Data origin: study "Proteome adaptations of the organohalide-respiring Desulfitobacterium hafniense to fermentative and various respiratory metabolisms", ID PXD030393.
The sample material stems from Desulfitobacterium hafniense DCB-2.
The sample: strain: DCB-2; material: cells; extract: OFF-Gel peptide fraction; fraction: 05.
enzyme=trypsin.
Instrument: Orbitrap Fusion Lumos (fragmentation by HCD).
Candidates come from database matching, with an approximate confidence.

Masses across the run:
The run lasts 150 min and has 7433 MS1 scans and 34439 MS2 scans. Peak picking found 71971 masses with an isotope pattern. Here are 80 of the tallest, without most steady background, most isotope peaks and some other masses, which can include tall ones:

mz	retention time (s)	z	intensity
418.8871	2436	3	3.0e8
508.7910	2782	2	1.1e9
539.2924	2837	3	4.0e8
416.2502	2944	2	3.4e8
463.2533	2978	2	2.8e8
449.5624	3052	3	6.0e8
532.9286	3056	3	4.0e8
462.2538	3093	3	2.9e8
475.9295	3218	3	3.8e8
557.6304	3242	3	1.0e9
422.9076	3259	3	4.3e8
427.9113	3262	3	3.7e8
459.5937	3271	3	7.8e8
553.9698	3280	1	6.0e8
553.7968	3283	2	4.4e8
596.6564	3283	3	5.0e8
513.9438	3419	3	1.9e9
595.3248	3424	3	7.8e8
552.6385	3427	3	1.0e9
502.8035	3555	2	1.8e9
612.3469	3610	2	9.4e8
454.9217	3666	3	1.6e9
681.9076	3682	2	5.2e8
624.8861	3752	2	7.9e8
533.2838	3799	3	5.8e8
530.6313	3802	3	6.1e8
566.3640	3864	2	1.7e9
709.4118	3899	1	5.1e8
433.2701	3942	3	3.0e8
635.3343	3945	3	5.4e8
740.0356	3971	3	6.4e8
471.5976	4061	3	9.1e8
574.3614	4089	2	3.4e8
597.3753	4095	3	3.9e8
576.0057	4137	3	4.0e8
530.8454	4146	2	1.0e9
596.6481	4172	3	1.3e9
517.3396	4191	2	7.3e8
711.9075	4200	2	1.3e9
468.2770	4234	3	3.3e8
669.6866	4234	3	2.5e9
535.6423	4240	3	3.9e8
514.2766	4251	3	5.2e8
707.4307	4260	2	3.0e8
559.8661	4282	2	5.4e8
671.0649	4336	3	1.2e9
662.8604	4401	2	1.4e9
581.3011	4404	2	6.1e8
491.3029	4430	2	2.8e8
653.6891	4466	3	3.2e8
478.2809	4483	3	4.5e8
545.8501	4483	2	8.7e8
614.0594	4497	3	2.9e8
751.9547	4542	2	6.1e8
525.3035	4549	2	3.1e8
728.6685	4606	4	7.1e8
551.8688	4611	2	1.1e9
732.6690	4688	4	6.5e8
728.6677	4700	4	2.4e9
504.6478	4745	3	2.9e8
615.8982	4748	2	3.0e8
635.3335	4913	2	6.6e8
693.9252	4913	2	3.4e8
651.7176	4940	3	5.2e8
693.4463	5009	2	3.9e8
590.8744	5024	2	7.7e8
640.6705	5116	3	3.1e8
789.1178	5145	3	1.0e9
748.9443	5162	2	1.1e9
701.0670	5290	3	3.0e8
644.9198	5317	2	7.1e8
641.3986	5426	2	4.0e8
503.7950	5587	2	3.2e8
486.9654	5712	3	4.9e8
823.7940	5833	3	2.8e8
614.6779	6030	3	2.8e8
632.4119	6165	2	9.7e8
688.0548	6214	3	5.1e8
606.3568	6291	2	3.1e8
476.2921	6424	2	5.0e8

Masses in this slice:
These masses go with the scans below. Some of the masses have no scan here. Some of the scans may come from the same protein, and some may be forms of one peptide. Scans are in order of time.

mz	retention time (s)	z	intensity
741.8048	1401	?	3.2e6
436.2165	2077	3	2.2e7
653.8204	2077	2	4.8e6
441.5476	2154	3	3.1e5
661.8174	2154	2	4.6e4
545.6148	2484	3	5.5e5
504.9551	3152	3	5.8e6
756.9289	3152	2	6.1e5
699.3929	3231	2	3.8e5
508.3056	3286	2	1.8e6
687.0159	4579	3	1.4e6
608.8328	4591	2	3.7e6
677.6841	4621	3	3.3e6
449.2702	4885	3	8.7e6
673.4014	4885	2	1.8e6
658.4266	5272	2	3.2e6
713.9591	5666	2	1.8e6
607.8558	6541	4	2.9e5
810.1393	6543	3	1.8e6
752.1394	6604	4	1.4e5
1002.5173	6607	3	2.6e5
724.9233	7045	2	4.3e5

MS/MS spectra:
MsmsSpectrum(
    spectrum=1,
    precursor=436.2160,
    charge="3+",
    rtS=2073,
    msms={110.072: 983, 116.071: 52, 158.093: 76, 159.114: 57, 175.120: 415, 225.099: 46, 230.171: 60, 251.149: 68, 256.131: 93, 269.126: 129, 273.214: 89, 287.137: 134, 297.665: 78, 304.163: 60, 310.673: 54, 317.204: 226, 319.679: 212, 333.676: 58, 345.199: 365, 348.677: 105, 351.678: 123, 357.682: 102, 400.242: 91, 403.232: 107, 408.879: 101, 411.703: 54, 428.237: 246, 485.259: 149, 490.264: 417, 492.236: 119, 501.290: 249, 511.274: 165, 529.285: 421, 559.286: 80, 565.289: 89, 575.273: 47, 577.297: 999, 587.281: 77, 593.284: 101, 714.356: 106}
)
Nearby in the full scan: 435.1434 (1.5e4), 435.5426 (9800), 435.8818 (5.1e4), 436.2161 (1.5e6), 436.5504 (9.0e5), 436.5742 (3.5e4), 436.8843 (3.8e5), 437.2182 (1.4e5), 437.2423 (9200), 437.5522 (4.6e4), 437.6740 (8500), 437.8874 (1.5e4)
Rank 1: (tmt)-DM(ox)THSSVER (firm)
Peak assignments: 175.12 (y1), 304.16 (y2), 403.23 (y3), 490.26 (y4), 577.30 (y5), 714.36 (y6), 357.68 (y6^2), 345.20 (b1), 492.24 (b2), 593.28 (b3), 158.09 (y1-NH3), 287.14 (y2-NH3), 559.29 (y5-H2O), 348.68 (y6-H2O^2), 428.24 (b2-CH4SO), 529.29 (b3-CH4SO), 575.27 (b3-H2O), 317.20 (a1), 565.29 (a3), 225.10 (HS internal), 110.07 (imm H), 230.17 (tag ion)

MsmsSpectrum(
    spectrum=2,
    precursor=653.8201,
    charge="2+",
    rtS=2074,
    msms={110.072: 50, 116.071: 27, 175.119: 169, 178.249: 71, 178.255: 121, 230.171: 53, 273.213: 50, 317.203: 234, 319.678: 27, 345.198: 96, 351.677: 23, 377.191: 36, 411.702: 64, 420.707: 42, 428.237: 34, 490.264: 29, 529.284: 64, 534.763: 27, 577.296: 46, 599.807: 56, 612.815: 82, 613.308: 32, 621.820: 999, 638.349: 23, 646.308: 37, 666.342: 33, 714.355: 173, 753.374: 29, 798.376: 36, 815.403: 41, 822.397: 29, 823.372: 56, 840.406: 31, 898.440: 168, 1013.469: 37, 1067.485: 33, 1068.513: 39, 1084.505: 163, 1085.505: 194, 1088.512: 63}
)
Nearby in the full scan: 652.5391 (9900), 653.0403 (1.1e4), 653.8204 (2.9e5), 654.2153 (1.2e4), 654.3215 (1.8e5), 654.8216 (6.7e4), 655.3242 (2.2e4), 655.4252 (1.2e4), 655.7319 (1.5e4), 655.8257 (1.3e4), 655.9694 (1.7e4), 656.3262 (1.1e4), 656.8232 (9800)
Same neutral mass as scan 1, at another charge and at about the same time. Shared peaks include that scan's b1, y1, y4, y5 and y6.
Rank 1: (tmt)-DM(ox)THSSVER (firm)
Peak assignments: 175.12 (y1), 490.26 (y4), 577.30 (y5), 714.36 (y6), 815.40 (y7), 345.20 (b1), 798.38 (y7-NH3), 898.44 (y8-CH4SO), 428.24 (b2-CH4SO), 529.28 (b3-CH4SO), 666.34 (b4-CH4SO), 753.37 (b5-CH4SO), 840.41 (b6-CH4SO), 1068.51 (b8-CH4SO), 317.20 (a1), 621.82 (prec-CH4SO^2), 110.07 (imm H), 230.17 (tag ion)

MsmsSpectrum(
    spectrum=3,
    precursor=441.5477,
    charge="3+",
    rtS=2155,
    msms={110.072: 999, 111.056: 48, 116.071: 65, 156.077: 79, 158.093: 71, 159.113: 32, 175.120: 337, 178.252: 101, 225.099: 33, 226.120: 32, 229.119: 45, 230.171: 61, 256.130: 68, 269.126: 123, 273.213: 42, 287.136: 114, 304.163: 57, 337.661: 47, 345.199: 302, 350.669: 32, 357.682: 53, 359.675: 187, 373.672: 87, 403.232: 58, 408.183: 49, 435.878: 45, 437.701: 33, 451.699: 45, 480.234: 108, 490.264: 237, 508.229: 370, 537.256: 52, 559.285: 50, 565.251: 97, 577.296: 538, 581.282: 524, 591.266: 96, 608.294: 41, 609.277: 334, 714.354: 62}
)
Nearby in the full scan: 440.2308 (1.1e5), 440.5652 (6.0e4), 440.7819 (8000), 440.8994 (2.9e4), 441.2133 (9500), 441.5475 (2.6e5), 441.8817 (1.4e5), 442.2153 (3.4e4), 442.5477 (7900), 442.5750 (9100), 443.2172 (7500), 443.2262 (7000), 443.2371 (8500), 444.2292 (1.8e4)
Compared with scan 1, this peptide measures about 16.00 Da heavier. Recurring here: that scan's b1, y1, y2, y3, y4, y5, y6 and y6^2. Moved by the same mass: that scan's b2 to 508.23, b3 to 609.28.
Rank 1: (tmt)-DM(diox)THSSVER (good)
Peak assignments: 175.12 (y1), 304.16 (y2), 403.23 (y3), 490.26 (y4), 577.30 (y5), 714.35 (y6), 357.68 (y6^2), 345.20 (b1), 508.23 (b2), 609.28 (b3), 373.67 (b4^2), 158.09 (y1-NH3), 287.14 (y2-NH3), 559.29 (y5-H2O), 591.27 (b3-H2O), 408.18 (b5-H2O^2), 451.70 (b6-H2O^2), 480.23 (a2), 581.28 (a3), 225.10 (HS internal), 229.12 (VE internal), 110.07 (imm H), 230.17 (tag ion)

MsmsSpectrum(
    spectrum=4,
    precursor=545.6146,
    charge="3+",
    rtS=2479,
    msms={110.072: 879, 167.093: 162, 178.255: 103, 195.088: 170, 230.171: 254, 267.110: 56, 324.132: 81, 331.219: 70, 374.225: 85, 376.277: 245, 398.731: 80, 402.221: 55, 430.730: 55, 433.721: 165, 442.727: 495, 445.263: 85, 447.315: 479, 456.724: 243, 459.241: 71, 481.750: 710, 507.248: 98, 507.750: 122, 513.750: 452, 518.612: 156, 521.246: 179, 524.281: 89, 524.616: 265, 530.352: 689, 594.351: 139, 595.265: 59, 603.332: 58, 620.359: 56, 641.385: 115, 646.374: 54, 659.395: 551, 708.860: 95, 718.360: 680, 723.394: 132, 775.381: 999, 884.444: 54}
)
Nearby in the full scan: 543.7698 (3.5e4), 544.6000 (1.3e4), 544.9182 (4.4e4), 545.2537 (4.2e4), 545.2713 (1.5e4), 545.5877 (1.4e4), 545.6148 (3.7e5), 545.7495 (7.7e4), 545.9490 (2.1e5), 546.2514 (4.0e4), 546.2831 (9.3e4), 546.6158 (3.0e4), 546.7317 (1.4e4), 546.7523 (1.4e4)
Rank 1: (tmt)-TNTGDGHEM(ox)AK(tmt) (firm)
Peak assignments: 376.28 (y1), 447.32 (y2), 594.35 (y3), 723.39 (y4), 430.73 (y5^2), 459.24 (y6^2), 331.22 (b1), 445.26 (b2), 603.33 (b4), 718.36 (b5), 775.38 (b6), 456.72 (b7^2), 521.25 (b8^2), 530.35 (y3-CH4SO), 659.40 (y4-CH4SO), 398.73 (y5-CH4SO^2), 507.75 (y7-H2O^2), 524.28 (prec-CH4SO^3), 167.09 (GH-CO internal), 195.09 (GH internal), 267.11 (HE internal), 324.13 (GHE internal), 110.07 (imm H), 230.17 (tag ion)

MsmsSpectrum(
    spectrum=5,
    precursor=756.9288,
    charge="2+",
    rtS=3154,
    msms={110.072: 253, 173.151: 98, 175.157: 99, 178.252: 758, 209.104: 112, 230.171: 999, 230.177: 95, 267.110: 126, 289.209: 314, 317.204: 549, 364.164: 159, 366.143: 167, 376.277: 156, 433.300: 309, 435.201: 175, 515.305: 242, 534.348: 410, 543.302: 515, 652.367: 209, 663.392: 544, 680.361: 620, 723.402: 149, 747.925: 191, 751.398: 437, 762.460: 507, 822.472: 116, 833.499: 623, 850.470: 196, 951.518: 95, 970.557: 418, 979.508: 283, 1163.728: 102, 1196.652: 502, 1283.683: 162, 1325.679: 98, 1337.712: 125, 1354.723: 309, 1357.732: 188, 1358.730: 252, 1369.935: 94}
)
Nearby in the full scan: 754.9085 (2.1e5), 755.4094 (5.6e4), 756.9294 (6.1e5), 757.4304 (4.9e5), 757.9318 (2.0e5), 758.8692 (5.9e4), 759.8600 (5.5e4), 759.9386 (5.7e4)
Rank 1: (tmt)-SPEHAVETGK(tmt) (firm)
Peak assignments: 376.28 (y1), 433.30 (y2), 534.35 (y3), 663.39 (y4), 762.46 (y5), 833.50 (y6), 970.56 (y7), 1196.65 (y9), 317.20 (b1), 543.30 (b3), 680.36 (b4), 751.40 (b5), 850.47 (b6), 979.51 (b7), 289.21 (a1), 515.31 (a3), 652.37 (a4), 723.40 (a5), 822.47 (a6), 951.52 (a7), 747.93 (prec-H2O^2), 209.10 (HA internal), 267.11 (EH internal), 364.16 (PEH internal), 435.20 (PEHA internal), 110.07 (imm H), 230.17 (tag ion)

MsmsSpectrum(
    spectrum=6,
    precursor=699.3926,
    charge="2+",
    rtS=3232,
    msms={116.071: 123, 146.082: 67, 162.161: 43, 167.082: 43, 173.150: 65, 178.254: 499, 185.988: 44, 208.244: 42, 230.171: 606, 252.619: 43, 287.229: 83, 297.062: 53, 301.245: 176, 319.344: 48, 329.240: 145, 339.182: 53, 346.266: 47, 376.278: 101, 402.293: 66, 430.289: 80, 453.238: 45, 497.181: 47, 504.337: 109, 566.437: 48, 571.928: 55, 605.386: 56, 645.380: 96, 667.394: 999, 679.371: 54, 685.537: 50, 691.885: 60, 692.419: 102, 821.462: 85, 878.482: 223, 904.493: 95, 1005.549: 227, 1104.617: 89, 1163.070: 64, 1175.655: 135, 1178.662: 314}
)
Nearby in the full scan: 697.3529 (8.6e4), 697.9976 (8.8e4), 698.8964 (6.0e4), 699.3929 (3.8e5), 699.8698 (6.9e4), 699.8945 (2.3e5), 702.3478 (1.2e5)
Rank 1: (tmt)-VTM(ox)ESTQK(tmt) (firm)
Peak assignments: 376.28 (y1), 504.34 (y2), 605.39 (y3), 692.42 (y4), 821.46 (y5), 329.24 (b1), 430.29 (b2), 904.49 (y6-CH4SO), 1005.55 (y7-CH4SO), 301.25 (a1), 402.29 (a2), 667.39 (prec-CH4SO^2), 230.17 (tag ion)

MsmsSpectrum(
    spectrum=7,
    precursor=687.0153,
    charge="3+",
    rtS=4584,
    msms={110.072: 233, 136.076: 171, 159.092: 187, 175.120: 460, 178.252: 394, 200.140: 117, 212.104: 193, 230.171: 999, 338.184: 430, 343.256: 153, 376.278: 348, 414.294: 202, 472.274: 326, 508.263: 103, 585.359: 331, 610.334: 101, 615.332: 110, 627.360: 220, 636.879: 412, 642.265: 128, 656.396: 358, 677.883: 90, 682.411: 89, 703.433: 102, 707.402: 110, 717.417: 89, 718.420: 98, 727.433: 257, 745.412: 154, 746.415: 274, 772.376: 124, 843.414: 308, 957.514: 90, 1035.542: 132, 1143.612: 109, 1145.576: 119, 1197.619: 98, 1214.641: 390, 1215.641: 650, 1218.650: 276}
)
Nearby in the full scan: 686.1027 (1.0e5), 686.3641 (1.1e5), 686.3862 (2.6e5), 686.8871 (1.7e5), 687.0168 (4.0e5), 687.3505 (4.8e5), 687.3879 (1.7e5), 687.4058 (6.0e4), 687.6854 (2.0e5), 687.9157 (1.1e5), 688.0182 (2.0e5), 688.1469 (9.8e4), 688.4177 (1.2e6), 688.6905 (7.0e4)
Rank 1: (tmt)-GNALAAM(ox)ENVALW(diox)HER (tentative)
Peak assignments: 175.12 (y1), 772.38 (y5), 843.41 (y6), 472.27 (b3), 585.36 (b4), 656.40 (b5), 727.43 (b6), 642.27 (y4-NH3), 110.07 (imm H), 159.09 (imm W), 230.17 (tag ion)

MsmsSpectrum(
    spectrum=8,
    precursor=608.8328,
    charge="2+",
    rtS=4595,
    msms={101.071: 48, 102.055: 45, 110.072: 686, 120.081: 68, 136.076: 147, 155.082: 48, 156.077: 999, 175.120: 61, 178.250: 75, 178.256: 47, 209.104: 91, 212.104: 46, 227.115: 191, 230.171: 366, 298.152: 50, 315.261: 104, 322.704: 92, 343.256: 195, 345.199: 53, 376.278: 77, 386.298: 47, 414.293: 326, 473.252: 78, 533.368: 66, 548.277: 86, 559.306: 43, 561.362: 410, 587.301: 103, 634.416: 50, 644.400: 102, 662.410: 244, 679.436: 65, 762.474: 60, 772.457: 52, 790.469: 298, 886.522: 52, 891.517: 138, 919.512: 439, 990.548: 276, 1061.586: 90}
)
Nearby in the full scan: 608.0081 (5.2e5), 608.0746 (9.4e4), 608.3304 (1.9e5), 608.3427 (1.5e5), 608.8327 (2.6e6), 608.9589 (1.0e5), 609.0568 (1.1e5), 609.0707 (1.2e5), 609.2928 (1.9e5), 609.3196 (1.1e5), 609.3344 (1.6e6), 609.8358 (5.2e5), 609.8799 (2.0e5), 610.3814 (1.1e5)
Rank 1: (tmt)-LAFTQEAAH (firm)
Peak assignments: 156.08 (y1), 227.12 (y2), 298.15 (y3), 343.26 (b1), 414.29 (b2), 561.36 (b3), 662.41 (b4), 790.47 (b5), 919.51 (b6), 990.55 (b7), 1061.59 (b8), 209.10 (y2-H2O), 644.40 (b4-H2O), 772.46 (b5-H2O), 315.26 (a1), 386.30 (a2), 533.37 (a3), 634.42 (a4), 762.47 (a5), 891.52 (a6), 101.07 (imm Q), 102.06 (imm E), 110.07 (imm H), 120.08 (imm F), 230.17 (tag ion)

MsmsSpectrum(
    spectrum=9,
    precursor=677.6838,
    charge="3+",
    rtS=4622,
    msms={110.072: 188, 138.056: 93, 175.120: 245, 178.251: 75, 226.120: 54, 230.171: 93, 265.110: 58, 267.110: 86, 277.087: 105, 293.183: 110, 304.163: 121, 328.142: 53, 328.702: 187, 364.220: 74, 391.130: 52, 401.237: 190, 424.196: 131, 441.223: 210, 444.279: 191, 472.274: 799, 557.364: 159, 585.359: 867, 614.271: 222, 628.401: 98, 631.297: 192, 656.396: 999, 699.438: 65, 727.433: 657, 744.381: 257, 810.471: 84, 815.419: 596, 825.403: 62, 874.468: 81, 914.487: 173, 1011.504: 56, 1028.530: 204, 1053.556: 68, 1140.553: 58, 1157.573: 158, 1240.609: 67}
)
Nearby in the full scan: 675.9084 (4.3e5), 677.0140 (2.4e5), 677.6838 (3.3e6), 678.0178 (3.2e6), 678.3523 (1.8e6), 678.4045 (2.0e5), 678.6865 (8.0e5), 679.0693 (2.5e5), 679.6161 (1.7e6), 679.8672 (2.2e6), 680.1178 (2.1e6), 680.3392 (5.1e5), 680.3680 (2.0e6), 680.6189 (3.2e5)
Rank 1: (tmt)-GNALAAM(ox)ENVALW(kyn)HER (good)
Peak assignments: 175.12 (y1), 304.16 (y2), 441.22 (y3), 631.30 (y4), 744.38 (y5), 815.42 (y6), 914.49 (y7), 1028.53 (y8), 1157.57 (y9), 401.24 (b2), 472.27 (b3), 585.36 (b4), 656.40 (b5), 727.43 (b6), 874.47 (b7), 424.20 (y3-NH3), 614.27 (y4-NH3), 1011.50 (y8-NH3), 1140.55 (y9-NH3), 1240.61 (y10-CH4SO), 810.47 (b7-CH4SO), 1053.56 (b9-CH4SO), 444.28 (a3), 557.36 (a4), 628.40 (a5), 699.44 (a6), 267.11 (HE internal), 277.09 (M(ox)E internal), 328.14 (W(kyn)H internal), 391.13 (M(ox)EN internal), 110.07 (imm H), 230.17 (tag ion)

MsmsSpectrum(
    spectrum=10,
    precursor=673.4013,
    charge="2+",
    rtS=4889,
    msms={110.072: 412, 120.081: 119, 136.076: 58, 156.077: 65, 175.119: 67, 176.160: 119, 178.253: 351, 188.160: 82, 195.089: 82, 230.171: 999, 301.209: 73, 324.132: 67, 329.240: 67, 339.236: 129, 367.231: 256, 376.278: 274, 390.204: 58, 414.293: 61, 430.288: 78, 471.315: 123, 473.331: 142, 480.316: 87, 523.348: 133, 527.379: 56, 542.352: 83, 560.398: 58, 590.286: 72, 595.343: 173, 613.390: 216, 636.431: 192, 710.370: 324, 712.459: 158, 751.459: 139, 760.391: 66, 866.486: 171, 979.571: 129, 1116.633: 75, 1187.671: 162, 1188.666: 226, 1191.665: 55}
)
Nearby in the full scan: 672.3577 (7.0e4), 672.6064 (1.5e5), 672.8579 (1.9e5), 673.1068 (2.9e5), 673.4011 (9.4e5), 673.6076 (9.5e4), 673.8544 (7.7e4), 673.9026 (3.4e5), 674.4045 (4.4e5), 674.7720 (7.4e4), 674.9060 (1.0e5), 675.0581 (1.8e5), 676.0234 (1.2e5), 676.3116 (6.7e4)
Rank 1: (tmt)-HIDDIFK(tmt) (firm)
Peak assignments: 376.28 (y1), 523.35 (y2), 636.43 (y3), 751.46 (y4), 866.49 (y5), 979.57 (y6), 367.23 (b1), 480.32 (b2), 595.34 (b3), 710.37 (b4), 339.24 (a1), 110.07 (imm H), 120.08 (imm F), 230.17 (tag ion)

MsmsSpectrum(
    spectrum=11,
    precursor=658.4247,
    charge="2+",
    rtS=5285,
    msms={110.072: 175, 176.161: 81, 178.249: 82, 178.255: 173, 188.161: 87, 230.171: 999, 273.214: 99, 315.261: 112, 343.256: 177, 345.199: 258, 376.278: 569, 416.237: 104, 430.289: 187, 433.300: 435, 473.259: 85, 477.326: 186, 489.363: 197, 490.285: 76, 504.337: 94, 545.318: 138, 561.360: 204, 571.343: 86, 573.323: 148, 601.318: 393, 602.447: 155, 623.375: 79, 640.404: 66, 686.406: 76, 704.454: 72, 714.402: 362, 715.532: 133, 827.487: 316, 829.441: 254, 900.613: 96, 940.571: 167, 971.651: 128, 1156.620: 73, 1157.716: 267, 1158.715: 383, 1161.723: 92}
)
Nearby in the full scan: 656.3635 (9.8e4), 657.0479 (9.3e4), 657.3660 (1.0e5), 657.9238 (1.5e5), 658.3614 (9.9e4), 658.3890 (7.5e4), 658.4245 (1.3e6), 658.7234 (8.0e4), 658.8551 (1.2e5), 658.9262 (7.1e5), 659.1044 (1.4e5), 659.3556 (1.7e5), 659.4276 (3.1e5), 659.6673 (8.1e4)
Rank 1: (tmt)-DAGQLLLK(tmt) (firm)
Peak assignments: 376.28 (y1), 489.36 (y2), 602.45 (y3), 715.53 (y4), 900.61 (y6), 971.65 (y7), 345.20 (b1), 416.24 (b2), 473.26 (b3), 601.32 (b4), 714.40 (b5), 827.49 (b6), 940.57 (b7), 573.32 (a4), 686.41 (a5), 230.17 (tag ion)

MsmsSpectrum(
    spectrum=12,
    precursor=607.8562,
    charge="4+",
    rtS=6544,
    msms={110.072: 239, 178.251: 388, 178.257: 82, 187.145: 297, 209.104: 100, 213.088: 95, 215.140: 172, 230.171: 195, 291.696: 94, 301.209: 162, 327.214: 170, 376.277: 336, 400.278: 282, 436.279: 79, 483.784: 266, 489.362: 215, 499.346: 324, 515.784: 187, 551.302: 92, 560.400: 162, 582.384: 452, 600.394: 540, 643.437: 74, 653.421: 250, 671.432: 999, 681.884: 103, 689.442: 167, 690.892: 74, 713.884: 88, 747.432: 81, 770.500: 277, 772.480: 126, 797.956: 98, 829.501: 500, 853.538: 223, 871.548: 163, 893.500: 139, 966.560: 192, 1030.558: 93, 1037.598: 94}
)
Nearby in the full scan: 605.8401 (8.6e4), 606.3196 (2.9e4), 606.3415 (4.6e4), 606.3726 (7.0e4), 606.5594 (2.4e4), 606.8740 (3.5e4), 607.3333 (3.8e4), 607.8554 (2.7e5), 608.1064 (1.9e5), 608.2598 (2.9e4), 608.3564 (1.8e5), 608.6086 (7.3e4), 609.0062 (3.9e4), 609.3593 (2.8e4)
Rank 1: (tmt)-AVVTAVTLETLAHGM(ox)EALK(tmt) (firm)
Peak assignments: 376.28 (y1), 489.36 (y2), 560.40 (y3), 689.44 (y4), 893.50 (y6), 1030.56 (y7), 515.78 (y7^2), 551.30 (y8^2), 301.21 (b1), 400.28 (b2), 499.35 (b3), 600.39 (b4), 671.43 (b5), 770.50 (b6), 871.55 (b7), 772.48 (y5-CH4SO), 829.50 (y6-CH4SO), 966.56 (y7-CH4SO), 483.78 (y7-CH4SO^2), 1037.60 (y8-CH4SO), 713.88 (y11-H2O^2), 582.38 (b4-H2O), 653.42 (b5-H2O), 853.54 (b7-H2O), 643.44 (a5), 187.15 (TL-CO internal), 209.10 (AH internal), 215.14 (TL internal), 110.07 (imm H), 230.17 (tag ion)

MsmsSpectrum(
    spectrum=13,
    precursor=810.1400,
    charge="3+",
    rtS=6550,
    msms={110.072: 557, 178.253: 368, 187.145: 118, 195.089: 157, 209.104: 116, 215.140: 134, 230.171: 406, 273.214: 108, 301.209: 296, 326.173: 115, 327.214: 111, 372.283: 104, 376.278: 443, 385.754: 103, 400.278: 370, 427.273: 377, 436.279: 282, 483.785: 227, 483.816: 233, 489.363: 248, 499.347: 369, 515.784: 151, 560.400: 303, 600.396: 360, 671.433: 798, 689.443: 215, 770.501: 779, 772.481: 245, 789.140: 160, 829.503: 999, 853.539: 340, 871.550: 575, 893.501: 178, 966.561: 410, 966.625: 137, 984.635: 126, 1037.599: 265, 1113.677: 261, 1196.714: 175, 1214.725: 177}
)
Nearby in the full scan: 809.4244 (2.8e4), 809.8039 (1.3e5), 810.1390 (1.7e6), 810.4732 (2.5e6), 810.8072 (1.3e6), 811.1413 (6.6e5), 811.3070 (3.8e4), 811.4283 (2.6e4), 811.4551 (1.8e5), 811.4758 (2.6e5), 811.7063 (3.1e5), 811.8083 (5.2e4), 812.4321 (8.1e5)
Same neutral mass as scan 12, in a different charge state and at about the same time. Recurring here: scan 12's b6, b7, y1, y2, y3, y4, y6 and y7^2.
Rank 1: (tmt)-AVVTAVTLETLAHGM(ox)EALK(tmt) (firm)
Peak assignments: 376.28 (y1), 489.36 (y2), 560.40 (y3), 689.44 (y4), 893.50 (y6), 515.78 (y7^2), 301.21 (b1), 400.28 (b2), 499.35 (b3), 600.40 (b4), 671.43 (b5), 770.50 (b6), 871.55 (b7), 984.64 (b8), 1113.68 (b9), 1214.73 (b10), 772.48 (y5-CH4SO), 829.50 (y6-CH4SO), 966.56 (y7-CH4SO), 483.79 (y7-CH4SO^2), 1037.60 (y8-CH4SO), 853.54 (b7-H2O), 966.63 (b8-H2O), 1196.71 (b10-H2O), 273.21 (a1), 372.28 (a2), 187.15 (TL-CO internal), 195.09 (HG internal), 209.10 (AH internal), 215.14 (TL internal), 110.07 (imm H), 230.17 (tag ion)

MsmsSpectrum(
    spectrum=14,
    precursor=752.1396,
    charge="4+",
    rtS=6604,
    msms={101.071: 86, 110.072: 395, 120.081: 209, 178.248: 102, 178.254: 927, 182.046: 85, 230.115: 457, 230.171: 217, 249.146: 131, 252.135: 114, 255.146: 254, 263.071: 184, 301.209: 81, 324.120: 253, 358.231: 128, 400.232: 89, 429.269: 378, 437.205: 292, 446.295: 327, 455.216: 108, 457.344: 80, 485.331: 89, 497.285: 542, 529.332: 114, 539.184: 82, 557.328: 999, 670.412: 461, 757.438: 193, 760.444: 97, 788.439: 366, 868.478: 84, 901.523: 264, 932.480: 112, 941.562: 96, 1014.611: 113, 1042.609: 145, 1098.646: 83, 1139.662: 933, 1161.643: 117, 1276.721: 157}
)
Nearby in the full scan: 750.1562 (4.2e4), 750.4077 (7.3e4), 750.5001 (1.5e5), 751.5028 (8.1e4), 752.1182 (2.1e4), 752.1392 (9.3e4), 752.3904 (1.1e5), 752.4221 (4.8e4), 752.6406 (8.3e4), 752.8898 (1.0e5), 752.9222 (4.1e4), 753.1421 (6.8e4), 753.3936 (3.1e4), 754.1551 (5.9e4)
Rank 1: (tmt)-AGAQLM(ox)DM(ox)EFVQFHPTALFIPGAPR (firm)
Peak assignments: 400.23 (y4), 497.29 (y5), 249.15 (y5^2), 757.44 (y7), 941.56 (y9), 1042.61 (y10), 1139.66 (y11), 1276.72 (y12), 301.21 (b1), 358.23 (b2), 429.27 (b3), 557.33 (b4), 670.41 (b5), 932.48 (b7), 255.15 (y2-NH3), 868.48 (b7-CH4SO), 529.33 (a4), 263.07 (M(ox)D internal), 539.18 (DM(ox)EF internal), 101.07 (imm Q), 110.07 (imm H), 120.08 (imm F), 230.17 (tag ion)

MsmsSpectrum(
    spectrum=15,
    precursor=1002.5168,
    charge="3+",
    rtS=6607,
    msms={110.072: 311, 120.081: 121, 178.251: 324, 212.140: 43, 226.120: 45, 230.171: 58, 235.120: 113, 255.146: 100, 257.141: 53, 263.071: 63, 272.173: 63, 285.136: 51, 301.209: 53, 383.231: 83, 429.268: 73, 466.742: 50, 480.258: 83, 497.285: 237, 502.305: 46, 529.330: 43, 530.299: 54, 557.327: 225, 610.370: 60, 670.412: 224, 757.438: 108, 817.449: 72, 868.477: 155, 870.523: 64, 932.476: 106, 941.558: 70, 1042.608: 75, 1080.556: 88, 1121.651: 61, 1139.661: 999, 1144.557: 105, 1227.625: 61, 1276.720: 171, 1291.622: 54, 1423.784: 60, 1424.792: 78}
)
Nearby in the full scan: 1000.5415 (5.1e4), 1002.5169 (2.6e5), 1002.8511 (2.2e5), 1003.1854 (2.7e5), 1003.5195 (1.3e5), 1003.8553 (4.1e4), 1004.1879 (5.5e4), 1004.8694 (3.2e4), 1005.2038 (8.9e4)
The same neutral mass as scan 14, in a different charge state and at about the same time. Shared peaks include scan 14's b5, b7, y5, y7, y9, y10, y11 and y12.
Rank 1: (tmt)-AGAQLM(ox)DM(ox)EFVQFHPTALFIPGAPR (firm)
Peak assignments: 272.17 (y2), 497.29 (y5), 610.37 (y6), 757.44 (y7), 870.52 (y8), 941.56 (y9), 1042.61 (y10), 1139.66 (y11), 1276.72 (y12), 1423.78 (y13), 301.21 (b1), 429.27 (b3), 557.33 (b4), 670.41 (b5), 817.45 (b6), 932.48 (b7), 255.15 (y2-NH3), 480.26 (y5-NH3), 1121.65 (y11-H2O), 868.48 (b7-CH4SO), 1144.56 (b9-CH4SO), 1291.62 (b10-CH4SO), 529.33 (a4), 226.12 (PGA internal), 235.12 (HP internal), 257.14 (FH-CO internal), 263.07 (M(ox)D internal), 285.14 (FH internal), 383.23 (PTAL internal), 530.30 (PTALF internal), 110.07 (imm H), 120.08 (imm F), 230.17 (tag ion), 1424.79 (y13+i)

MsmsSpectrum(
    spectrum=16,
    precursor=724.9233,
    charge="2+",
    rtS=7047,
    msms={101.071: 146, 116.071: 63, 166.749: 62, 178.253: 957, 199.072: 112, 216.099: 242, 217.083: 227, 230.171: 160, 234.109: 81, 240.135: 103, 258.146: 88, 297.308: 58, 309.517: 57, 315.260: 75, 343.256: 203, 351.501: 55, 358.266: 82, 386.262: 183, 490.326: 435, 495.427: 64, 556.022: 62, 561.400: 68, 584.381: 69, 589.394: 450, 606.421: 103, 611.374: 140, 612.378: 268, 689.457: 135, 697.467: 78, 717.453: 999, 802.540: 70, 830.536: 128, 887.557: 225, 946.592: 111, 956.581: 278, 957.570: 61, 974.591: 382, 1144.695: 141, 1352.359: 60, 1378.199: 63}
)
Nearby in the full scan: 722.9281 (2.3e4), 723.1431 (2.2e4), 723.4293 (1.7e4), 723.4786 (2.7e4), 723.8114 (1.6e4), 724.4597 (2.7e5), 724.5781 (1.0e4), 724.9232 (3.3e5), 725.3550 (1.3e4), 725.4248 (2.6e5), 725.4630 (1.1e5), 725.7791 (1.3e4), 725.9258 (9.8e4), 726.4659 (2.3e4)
Rank 1: (tmt)-LFVQIGSLGAQS (firm)
Peak assignments: 234.11 (y2), 343.26 (b1), 490.33 (b2), 589.39 (b3), 717.45 (b4), 830.54 (b5), 887.56 (b6), 974.59 (b7), 1144.70 (b9), 216.10 (y2-H2O), 217.08 (y2-NH3), 956.58 (b7-H2O), 957.57 (b7-NH3), 315.26 (a1), 561.40 (a3), 689.46 (a4), 802.54 (a5), 946.59 (a7), 240.14 (IGS-H2O internal), 258.15 (IGS internal), 101.07 (imm Q), 230.17 (tag ion)

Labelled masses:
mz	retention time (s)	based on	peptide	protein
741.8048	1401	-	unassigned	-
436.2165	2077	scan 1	(tmt)-DM(ox)THSSVER	Adenylosuccinate lyase (B8G0I6)
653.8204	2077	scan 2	(tmt)-DM(ox)THSSVER	Adenylosuccinate lyase (B8G0I6)
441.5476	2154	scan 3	(tmt)-DM(diox)THSSVER	Adenylosuccinate lyase (B8G0I6)
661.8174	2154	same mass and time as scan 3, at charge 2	(tmt)-DM(diox)THSSVER	Adenylosuccinate lyase (B8G0I6)
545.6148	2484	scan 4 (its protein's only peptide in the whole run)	(tmt)-TNTGDGHEM(ox)AK(tmt)	Urocanate reductase (B8FVW0) (rests on one peptide)
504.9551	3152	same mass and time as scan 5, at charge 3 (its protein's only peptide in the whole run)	(tmt)-SPEHAVETGK(tmt)	Radical SAM domain protein (B8FW68) (rests on one peptide)
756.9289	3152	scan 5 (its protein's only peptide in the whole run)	(tmt)-SPEHAVETGK(tmt)	Radical SAM domain protein (B8FW68) (rests on one peptide)
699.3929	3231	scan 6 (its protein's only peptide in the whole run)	(tmt)-VTM(ox)ESTQK(tmt)	TRAP dicarboxylate transporter, DctP subunit (B8G1R2) (rests on one peptide)
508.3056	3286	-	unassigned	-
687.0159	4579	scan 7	(tmt)-GNALAAM(ox)ENVALW(diox)HER (only a guess)	Adenylosuccinate lyase (B8G0I6), if the peptide is right
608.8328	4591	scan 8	(tmt)-LAFTQEAAH	L-aspartate oxidase (B8FZE2)
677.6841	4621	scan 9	(tmt)-GNALAAM(ox)ENVALW(kyn)HER	Adenylosuccinate lyase (B8G0I6)
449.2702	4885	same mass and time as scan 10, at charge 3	(tmt)-HIDDIFK(tmt)	Adenylosuccinate lyase (B8G0I6)
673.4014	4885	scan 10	(tmt)-HIDDIFK(tmt)	Adenylosuccinate lyase (B8G0I6)
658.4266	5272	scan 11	(tmt)-DAGQLLLK(tmt)	Adenylosuccinate lyase (B8G0I6)
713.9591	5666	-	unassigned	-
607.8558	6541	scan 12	(tmt)-AVVTAVTLETLAHGM(ox)EALK(tmt)	Precorrin-6y C5,15-methyltransferase (Decarboxylating), CbiE subunit (B8G234)
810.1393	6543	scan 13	(tmt)-AVVTAVTLETLAHGM(ox)EALK(tmt)	Precorrin-6y C5,15-methyltransferase (Decarboxylating), CbiE subunit (B8G234)
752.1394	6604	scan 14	(tmt)-AGAQLM(ox)DM(ox)EFVQFHPTALFIPGAPR	L-aspartate oxidase (B8FZE2)
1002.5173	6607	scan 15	(tmt)-AGAQLM(ox)DM(ox)EFVQFHPTALFIPGAPR	L-aspartate oxidase (B8FZE2)
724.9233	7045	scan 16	(tmt)-LFVQIGSLGAQS	Helix-turn-helix type 11 domain protein (B8FUI9)

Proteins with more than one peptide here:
- Scans 1, 2, 3, 9, 10 and 11: 4 peptides of Adenylosuccinate lyase (Dhaf_4928, B8G0I6). These scans cover residues 109-116, 287-311 and 421-427 of its 433 residues. Scan 7 may belong here too.
- Scans 8, 14 and 15: 2 peptides of L-aspartate oxidase (Dhaf_0157, B8FZE2). These scans cover residues 120-128 and 230-254 of its 541 residues.